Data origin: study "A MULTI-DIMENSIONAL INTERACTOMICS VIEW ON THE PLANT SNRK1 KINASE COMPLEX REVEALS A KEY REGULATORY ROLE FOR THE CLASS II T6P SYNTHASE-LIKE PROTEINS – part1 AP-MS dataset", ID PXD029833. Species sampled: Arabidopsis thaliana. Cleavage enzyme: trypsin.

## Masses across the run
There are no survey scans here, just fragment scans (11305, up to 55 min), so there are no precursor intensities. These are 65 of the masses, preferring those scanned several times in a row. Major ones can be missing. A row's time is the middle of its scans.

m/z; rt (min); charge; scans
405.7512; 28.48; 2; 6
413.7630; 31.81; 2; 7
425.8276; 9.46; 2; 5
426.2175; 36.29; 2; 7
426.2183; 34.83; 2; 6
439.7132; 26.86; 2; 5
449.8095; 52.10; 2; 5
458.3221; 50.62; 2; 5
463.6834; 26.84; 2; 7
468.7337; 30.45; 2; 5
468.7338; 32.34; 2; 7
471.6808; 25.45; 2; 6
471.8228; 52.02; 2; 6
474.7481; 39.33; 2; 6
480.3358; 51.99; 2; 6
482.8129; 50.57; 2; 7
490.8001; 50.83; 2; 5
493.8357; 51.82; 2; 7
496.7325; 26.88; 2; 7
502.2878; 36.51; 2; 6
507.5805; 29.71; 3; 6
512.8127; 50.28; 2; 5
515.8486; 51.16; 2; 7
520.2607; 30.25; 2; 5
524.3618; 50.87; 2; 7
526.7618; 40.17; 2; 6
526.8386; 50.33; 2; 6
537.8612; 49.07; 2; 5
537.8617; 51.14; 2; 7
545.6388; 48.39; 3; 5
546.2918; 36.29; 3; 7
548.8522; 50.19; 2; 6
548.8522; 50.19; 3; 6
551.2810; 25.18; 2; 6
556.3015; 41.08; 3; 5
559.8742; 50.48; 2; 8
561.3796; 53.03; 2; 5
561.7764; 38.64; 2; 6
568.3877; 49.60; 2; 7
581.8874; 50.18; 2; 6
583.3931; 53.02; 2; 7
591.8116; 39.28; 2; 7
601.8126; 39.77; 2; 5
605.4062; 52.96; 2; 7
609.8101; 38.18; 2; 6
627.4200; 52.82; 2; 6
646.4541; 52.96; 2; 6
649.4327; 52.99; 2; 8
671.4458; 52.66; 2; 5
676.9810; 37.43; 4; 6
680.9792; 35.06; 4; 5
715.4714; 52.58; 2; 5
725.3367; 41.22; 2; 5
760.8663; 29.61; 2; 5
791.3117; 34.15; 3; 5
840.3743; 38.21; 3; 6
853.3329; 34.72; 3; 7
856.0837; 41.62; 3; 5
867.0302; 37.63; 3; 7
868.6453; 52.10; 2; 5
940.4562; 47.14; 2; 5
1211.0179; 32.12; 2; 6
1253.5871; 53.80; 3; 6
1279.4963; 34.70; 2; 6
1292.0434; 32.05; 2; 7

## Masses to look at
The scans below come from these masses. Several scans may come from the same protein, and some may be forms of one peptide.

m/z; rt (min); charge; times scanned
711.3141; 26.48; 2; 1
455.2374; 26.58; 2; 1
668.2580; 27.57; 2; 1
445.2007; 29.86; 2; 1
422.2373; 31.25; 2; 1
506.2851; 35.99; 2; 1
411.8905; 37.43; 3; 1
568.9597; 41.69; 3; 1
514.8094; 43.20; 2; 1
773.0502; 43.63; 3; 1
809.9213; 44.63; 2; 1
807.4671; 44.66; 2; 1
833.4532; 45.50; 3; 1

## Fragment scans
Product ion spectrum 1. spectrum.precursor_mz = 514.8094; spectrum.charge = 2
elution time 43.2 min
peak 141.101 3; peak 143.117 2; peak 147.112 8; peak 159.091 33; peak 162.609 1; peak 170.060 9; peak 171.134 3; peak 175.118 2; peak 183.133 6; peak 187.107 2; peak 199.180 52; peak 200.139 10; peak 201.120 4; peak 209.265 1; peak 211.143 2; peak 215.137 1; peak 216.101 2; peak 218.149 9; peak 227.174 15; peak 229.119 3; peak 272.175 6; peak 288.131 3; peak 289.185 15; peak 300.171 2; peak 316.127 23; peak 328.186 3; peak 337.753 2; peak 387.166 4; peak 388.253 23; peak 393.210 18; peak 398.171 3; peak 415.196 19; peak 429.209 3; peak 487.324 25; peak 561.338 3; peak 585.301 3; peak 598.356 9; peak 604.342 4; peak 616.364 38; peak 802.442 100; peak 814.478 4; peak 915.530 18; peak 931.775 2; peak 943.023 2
Peaks accounted for: y1 147.112; y2 218.149; y3 289.185; y4 388.253; y5 487.324; y6 616.364; y7 802.442; y8 915.530; b2 227.174; y2-18 200.139; y2-17 201.120; y6-18 598.356; y6-17^2+ 300.171; y7-17^2+ 393.210; a2 199.180; EV internal 229.119; WE-28 internal 288.131; WE internal 316.127; EVV internal 328.186; WEV internal 415.196; LWE internal 429.209; imm. W 159.091
Leading candidate: LLWEVVAAK [high]

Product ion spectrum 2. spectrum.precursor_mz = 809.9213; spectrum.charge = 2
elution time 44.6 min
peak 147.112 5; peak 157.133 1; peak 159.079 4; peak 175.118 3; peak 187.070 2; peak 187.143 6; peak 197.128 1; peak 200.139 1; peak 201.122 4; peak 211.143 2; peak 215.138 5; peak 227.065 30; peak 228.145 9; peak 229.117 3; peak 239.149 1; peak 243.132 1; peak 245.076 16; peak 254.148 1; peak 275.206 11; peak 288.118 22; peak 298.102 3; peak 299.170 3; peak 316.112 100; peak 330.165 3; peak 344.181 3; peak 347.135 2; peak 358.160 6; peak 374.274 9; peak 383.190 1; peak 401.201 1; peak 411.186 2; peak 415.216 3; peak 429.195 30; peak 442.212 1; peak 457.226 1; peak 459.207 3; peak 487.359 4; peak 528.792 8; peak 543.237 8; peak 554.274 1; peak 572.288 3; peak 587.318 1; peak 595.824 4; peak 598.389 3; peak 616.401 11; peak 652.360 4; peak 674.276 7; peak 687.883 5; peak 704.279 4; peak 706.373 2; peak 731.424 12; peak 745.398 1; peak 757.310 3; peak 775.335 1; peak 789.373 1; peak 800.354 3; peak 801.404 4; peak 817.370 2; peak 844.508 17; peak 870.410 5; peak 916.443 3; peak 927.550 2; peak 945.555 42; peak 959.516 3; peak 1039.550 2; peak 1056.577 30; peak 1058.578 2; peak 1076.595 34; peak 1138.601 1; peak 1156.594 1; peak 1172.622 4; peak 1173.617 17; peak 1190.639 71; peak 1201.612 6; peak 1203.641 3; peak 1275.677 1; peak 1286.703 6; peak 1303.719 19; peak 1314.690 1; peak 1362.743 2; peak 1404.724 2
Peaks accounted for: y1 147.112; y2 275.206; y3 374.274; y4 487.359; y5 616.401; y6 731.424; y7 844.508; y8 945.555; y9 1076.595; y10 1190.639; y10^2+ 595.824; y11 1303.719; y11^2+ 652.360; y12^2+ 687.883; y13^2+ 745.398; b2 245.076; b3 316.112; b4 429.195; b5 543.237; b6 674.276; y5-18 598.389; y8-18 927.550; y9-18 1058.578; y10-18 1172.622; y10-17 1173.617; y11-17 1286.703; b2-18 227.065; b3-18 298.102; b4-18 411.186; b7-18 757.310; a3 288.118; a4 401.201; precursor-17^2+ 801.404; DA internal 187.070; TL-28 internal 187.143; TL-18 internal 197.128; LD-28 internal 201.122; TL internal 215.138; LD internal 229.117; EI internal 243.132; ALN internal 299.170; TLD internal 330.165; NMT internal 347.135; LDE internal 358.160; DEIV internal 457.226; TLDE internal 459.207
Leading candidate: [Acetyl]-SDALNMTLDEIVKK [high]

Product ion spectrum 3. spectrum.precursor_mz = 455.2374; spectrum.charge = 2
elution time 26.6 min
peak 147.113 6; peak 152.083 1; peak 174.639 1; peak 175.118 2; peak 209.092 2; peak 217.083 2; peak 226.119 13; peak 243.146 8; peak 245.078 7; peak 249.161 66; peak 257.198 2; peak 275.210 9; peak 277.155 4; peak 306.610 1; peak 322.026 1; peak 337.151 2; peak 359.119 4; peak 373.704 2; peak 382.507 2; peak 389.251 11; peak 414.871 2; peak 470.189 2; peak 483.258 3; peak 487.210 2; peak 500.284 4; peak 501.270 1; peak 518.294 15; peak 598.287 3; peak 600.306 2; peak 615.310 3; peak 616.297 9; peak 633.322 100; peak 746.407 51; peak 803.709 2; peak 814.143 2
Peaks accounted for: y1 147.113; y2 275.210; y3 389.251; y4 518.294; y5 633.322; y6 746.407; y6^2+ 373.704; b2 277.155; y2-18 257.198; y4-18 500.284; y4-17 501.270; y5-18 615.310; y5-17 616.297; a2 249.161; DE-28 internal 217.083; NK internal 243.146; DE internal 245.078; DEN internal 359.119
Leading candidate: YLDENKK [high]

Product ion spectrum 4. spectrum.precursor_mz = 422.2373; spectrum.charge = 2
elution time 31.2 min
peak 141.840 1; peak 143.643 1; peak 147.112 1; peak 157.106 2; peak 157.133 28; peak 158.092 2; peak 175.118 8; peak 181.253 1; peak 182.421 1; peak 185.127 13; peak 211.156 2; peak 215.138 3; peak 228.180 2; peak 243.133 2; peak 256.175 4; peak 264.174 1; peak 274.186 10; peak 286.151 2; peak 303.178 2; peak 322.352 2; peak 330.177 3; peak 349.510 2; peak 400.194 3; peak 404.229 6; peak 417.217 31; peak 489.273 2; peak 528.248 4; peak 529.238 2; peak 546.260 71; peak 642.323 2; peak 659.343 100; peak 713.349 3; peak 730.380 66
Peaks accounted for: y1 175.118; y2 303.178; y3 417.217; y4 546.260; y5 659.343; y5^2+ 330.177; y6 730.380; b2 185.127; y1-18 157.106; y1-17 158.092; y2-17 286.151; y3-17 400.194; y4-18 528.248; y4-17 529.238; y5-17 642.323; y6-17 713.349; a2 157.133; IE-28 internal 215.138; IE internal 243.133
Leading candidate: LAIENQR [high]

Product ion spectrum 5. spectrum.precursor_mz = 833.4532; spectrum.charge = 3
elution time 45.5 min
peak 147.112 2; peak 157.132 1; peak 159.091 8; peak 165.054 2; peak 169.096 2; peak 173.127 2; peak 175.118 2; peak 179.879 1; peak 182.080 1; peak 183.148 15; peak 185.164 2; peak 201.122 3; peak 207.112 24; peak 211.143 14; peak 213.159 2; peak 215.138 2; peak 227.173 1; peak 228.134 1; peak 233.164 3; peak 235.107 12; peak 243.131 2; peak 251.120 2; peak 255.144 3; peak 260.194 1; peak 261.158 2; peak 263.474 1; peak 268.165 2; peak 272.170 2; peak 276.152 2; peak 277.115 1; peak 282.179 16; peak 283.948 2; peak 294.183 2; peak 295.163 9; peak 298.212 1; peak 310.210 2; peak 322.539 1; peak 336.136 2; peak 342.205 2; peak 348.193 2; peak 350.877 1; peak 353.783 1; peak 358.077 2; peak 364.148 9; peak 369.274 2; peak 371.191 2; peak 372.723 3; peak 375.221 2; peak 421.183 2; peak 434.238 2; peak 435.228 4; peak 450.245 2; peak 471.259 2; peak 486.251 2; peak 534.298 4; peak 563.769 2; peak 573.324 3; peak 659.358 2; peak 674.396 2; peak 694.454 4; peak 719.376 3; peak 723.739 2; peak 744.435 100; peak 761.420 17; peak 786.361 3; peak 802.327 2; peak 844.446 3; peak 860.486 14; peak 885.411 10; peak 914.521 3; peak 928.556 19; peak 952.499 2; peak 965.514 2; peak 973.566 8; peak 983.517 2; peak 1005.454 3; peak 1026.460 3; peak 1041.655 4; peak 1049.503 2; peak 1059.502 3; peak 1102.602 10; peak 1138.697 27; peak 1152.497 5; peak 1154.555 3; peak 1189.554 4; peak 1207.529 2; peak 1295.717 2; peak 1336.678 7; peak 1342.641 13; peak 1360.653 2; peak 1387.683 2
Peaks accounted for: y1 175.118; y2 272.170; y3 435.228; y4 534.298; y6 744.435; y6^2+ 372.723; y8 928.556; y9 1041.655; y10 1138.697; b2 235.107; b3 421.183; b6 786.361; b7 885.411; b9 1059.502; b12 1360.653; y2-17 255.144; b10-18 1154.555; b12-18 1342.641; a2 207.112; SL-28 internal 173.127; PL-28 internal 183.148; LV-28 internal 185.164; SL internal 201.122; PL internal 211.143; LV internal 213.159; PLA internal 282.179; LAI internal 298.212; PLV internal 310.210; imm. W 159.091
Leading candidate: SFWIN[Deamidated]HVSSLSTPLAIPLVYPR [fairly high]

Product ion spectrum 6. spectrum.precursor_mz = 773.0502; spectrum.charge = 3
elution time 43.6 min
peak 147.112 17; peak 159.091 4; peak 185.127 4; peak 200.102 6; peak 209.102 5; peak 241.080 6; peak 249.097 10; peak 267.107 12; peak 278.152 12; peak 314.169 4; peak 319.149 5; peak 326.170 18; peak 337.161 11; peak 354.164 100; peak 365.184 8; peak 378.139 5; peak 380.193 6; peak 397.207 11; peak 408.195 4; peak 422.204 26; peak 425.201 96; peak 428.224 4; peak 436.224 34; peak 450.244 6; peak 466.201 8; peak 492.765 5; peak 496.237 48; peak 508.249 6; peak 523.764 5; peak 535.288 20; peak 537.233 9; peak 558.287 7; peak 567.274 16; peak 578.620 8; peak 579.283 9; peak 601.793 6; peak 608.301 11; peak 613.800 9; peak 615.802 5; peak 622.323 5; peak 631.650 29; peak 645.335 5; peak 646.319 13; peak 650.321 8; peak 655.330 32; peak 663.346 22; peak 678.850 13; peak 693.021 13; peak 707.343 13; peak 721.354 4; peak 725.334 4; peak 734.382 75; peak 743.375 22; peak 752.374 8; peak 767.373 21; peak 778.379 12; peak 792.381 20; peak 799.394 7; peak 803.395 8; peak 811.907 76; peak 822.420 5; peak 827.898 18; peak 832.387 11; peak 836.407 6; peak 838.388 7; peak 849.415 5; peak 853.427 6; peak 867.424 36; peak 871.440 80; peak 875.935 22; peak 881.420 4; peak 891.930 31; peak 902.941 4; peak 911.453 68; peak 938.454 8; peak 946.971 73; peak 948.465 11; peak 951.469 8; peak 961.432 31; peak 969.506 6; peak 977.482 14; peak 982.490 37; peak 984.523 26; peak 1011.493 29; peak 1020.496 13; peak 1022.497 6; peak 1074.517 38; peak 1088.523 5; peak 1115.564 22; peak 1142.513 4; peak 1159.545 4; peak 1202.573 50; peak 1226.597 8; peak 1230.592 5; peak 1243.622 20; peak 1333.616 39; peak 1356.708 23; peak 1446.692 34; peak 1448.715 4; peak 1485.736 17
Peaks accounted for: y1 147.112; y2 278.152; y3 365.184; y4 422.204; y5 535.288; y6 663.346; y7 734.382; y8 871.440; y8^2+ 436.224; y9 984.523; y9^2+ 492.765; y10 1115.564; y10^2+ 558.287; y11 1243.622; y12 1356.708; y12^2+ 678.850; y13 1485.736; y13^2+ 743.375; y14^2+ 811.907; y15^2+ 875.935; y16^2+ 911.453; y17^2+ 946.971; y18^2+ 982.490; y18^3+ 655.330; y19^3+ 693.021; b2 241.080; b3 354.164; b4 425.201; b5 496.237; b6 567.274; b8 832.387; b9 961.432; b10 1074.517; b11 1202.573; b11^2+ 601.793; b12 1333.616; b13 1446.692; b14^2+ 792.381; b15^2+ 827.898; b16^2+ 891.930; b17^2+ 948.465; b19^2+ 1020.496; y6-18 645.335; y6-17 646.319; y8-18 853.427; y11-17 1226.597; y11-17^2+ 613.800; y14-17^2+ 803.395; y15-17^2+ 867.424; y16-17^2+ 902.941; y17-17^2+ 938.454; b19-18^2+ 1011.493; a3 326.170; a4 397.207; precursor-17^3+ 767.373; LA internal 185.127; AQ internal 200.102; HA internal 209.102; HE-18 internal 249.097; HE internal 267.107; ELA internal 314.169; AQH internal 337.161; HEI internal 380.193; AAQH internal 408.195; LHAQ internal 450.244; AQHE internal 466.201; QHEI internal 508.249
Leading candidate: [Gln->pyro-Glu]-QELAAAQHEIQMLHAQIGSMK [high]

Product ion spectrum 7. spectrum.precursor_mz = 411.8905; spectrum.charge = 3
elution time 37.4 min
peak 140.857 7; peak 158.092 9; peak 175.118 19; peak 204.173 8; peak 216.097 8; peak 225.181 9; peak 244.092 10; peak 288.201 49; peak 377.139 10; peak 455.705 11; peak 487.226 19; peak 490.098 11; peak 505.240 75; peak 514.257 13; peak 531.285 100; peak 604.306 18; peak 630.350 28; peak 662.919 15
Peaks accounted for: y1 175.118; y2 288.201; y4 531.285; y5 630.350; b4 505.240; b5 604.306; y1-17 158.092; y4-17 514.257; b4-18 487.226; NE-28 internal 216.097; NE internal 244.092
Leading candidate: KFNDVVNEIR [high]

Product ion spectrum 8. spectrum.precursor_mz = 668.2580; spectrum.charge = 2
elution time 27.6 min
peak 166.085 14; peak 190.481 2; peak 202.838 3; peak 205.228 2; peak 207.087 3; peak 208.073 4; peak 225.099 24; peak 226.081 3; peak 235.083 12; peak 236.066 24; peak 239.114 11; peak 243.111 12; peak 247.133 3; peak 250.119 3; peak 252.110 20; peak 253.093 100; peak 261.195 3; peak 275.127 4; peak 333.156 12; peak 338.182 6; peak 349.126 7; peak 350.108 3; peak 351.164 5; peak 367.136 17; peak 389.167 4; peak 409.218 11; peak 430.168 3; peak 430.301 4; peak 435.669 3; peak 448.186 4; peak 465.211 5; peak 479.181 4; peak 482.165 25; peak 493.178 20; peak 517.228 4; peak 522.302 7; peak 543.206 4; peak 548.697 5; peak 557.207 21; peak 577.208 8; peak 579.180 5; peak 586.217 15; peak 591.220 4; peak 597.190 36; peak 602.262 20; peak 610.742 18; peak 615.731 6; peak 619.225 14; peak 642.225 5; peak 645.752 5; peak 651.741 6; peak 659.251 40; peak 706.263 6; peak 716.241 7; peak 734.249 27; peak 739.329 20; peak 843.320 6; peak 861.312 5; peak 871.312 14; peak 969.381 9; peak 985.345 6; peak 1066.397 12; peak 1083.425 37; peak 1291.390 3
Peaks accounted for: y1 166.085; y3 351.164; y4 465.211; y5 602.262; y6 739.329; y8 969.381; y9 1083.425; y10^2+ 610.742; b2 253.093; b3 367.136; b4 482.165; b5 597.190; b6 734.249; b7 871.312; b8 985.345; b8^2+ 493.178; b9^2+ 557.207; y3-18 333.156; y4-17 448.186; y9-17 1066.397; b2-18 235.083; b3-18 349.126; b3-17 350.108; b5-18 579.180; b6-18 716.241; b9-17^2+ 548.697; b10-17^2+ 577.208; a2 225.099; precursor-18^2+ 659.251; NQ internal 243.111; HN internal 252.110; HH internal 275.127; HHN internal 389.167; HHNQ internal 517.228
Leading candidate: DHNDDHHNQGF [high]

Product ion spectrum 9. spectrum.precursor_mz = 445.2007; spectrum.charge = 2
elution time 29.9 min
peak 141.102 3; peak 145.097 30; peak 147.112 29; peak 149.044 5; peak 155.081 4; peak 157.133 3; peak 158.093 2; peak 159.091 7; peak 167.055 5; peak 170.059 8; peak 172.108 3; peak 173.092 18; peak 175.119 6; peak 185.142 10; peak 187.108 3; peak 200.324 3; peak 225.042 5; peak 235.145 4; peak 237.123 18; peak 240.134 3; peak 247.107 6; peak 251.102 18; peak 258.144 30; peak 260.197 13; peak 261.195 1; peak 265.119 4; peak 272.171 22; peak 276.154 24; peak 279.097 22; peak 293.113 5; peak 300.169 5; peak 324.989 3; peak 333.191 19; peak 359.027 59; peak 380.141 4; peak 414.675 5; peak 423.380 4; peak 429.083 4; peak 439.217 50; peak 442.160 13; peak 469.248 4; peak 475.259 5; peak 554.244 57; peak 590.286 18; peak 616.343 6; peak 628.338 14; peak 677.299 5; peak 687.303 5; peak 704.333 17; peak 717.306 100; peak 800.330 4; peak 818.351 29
Peaks accounted for: y1 147.112; y2 276.154; y3 439.217; y4 554.244; y5 717.306; y6 818.351; b2 173.092; y2-18 258.144; b2-18 155.081; a2 145.097; TY-28 internal 237.123; TY-18 internal 247.107; YD-28 internal 251.102; TY internal 265.119; YD internal 279.097; YE internal 293.113; TYD internal 380.141; YDY internal 442.160
Leading candidate: ATYDYEK [high]

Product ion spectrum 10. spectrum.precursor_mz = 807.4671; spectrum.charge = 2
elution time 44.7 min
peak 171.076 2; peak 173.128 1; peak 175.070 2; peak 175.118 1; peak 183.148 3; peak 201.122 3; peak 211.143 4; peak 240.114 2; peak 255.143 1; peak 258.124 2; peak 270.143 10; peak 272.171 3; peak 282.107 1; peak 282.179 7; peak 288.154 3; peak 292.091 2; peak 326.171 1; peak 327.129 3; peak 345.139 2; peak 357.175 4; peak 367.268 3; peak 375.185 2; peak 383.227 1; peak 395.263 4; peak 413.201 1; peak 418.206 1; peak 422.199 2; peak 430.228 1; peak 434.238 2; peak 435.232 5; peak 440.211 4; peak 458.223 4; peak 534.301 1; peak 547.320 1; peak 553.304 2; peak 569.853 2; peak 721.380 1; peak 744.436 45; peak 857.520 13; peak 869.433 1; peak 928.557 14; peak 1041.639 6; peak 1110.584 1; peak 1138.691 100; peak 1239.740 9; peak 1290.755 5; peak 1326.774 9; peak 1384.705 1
Against scan 5, the neutral mass is about 884.42 Da lighter. The peaks in common include scan 5's y1, y2, y3, y4, y6, y8, y9 and y10.
Peaks accounted for: y1 175.118; y2 272.171; y3 435.232; y4 534.301; y6 744.436; y7 857.520; y8 928.557; y9 1041.639; y10 1138.691; y10^2+ 569.853; y11 1239.740; y12 1326.774; b2 175.070; b3 288.154; b4 375.185; y2-17 255.143; y3-17 418.206; b3-18 270.143; b4-18 357.175; b5-18 458.223; SL-28 internal 173.128; PL-28 internal 183.148; SL internal 201.122; PL internal 211.143; PLA internal 282.179; TPLA internal 383.227; PLAI internal 395.263
Leading candidate: SSLSTPLAIPLVYPR [high]

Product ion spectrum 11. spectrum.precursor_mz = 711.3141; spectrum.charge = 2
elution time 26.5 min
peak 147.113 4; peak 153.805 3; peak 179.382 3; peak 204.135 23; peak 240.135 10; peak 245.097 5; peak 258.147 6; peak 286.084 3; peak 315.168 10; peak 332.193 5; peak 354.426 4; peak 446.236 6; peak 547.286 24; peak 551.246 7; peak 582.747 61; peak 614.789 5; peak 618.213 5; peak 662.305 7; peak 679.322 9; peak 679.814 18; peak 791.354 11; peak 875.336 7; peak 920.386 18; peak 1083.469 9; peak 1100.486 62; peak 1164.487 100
Peaks accounted for: y1 147.113; y2 204.135; y3 332.193; y4 446.236; y5 547.286; y6 662.305; y7 791.354; y8 920.386; y10 1164.487; y10^2+ 582.747; b2 258.147; b7 875.336; y3-17 315.168; y10-64 1100.486; b2-18 240.135; PM[Oxidation] internal 245.097
Leading candidate: [Acetyl]-SKPM[Oxidation]EEDTNQGK [high]

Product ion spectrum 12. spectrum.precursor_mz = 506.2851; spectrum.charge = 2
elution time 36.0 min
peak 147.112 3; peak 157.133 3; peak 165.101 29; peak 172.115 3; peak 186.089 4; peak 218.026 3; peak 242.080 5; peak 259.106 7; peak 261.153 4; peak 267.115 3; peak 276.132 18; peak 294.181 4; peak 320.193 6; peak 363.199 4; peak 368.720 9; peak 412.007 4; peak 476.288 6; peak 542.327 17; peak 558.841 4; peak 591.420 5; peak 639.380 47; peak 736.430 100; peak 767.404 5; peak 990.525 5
Peaks accounted for: y1 147.112; y2 261.153; y5 542.327; y6 639.380; y6^2+ 320.193; y7 736.430; y7^2+ 368.720; b2 276.132; b2-17 259.106; PPPA internal 363.199
Leading candidate: FQPPPAINK [high]

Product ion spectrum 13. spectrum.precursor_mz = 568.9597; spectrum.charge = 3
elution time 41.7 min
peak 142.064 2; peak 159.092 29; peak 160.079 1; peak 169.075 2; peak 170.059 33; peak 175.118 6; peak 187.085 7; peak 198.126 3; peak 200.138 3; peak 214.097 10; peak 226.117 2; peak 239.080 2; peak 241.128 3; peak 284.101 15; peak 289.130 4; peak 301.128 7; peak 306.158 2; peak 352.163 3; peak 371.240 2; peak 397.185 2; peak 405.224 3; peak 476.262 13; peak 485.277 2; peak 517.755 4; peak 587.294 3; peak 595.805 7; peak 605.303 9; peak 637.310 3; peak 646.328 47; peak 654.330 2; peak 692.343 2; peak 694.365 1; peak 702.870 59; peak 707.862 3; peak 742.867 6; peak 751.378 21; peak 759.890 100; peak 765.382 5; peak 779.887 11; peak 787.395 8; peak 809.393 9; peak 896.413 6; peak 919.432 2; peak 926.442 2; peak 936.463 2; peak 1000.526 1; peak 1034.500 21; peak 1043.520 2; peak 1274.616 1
Peaks accounted for: y1 175.118; y2 306.158; y3 405.224; y4 476.262; y5 605.303; y7 809.393; y9 1034.500; y9^2+ 517.755; y10^2+ 595.805; y11^2+ 646.328; y12^2+ 702.870; y13^2+ 759.890; b2 301.128; y2-17 289.130; y5-18 587.294; y8-18 919.432; y11-17 1274.616; b2-17 284.101; b3-17 397.185; b5-17 654.330; b6-17 751.378; b8-17 936.463; PQ internal 226.117; ITR internal 371.240; NITR internal 485.277; imm. W 159.092
Leading candidate: WNITRPQGFEAVMR [high]

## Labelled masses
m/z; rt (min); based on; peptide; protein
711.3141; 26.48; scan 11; [Acetyl]-SKPM[Oxidation]EEDTNQGK; Small nuclear ribonucleoprotein Sm D2 (Q8RUH0)
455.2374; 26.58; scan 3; YLDENKK; GIF3 (or a close relative)
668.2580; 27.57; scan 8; DHNDDHHNQGF; GT-3A
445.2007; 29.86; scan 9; ATYDYEK; FLXL2
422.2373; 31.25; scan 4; LAIENQR; FLXL2
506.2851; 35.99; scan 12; FQPPPAINK; EIF(ISO)4G2
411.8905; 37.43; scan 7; KFNDVVNEIR; SEC24B
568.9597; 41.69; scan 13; WNITRPQGFEAVMR; SEC24B (or a close relative)
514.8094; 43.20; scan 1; LLWEVVAAK; GT-3A
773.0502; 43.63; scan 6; [Gln->pyro-Glu]-QELAAAQHEIQMLHAQIGSMK; FLXL2
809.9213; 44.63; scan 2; [Acetyl]-SDALNMTLDEIVKK; ALY3
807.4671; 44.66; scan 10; SSLSTPLAIPLVYPR; SEC24B (or a close relative)
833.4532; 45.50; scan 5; SFWIN[Deamidated]HVSSLSTPLAIPLVYPR; SEC24B

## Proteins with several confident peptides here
- Scans 1 and 8: 2 peptides of Trihelix transcription factor GT-3a (GT-3A, Q9SDW0). These scans cover residues 79-87 and 313-323 of its 323 residues.
- Scans 4, 6 and 9: 3 peptides of Protein FLX-like 2 (FLXL2, Q84TD8). These scans cover residues 72-78, 88-108 and 196-202 of its 359 residues.
- Scans 5, 7, 10 and 13: 4 peptides of Protein transport protein SEC24 B (SEC24B, Q9M291). These scans cover residues 743-756, 929-950 and 1033-1042 of its 1096 residues. 2 of the peptides could also come from a close relative.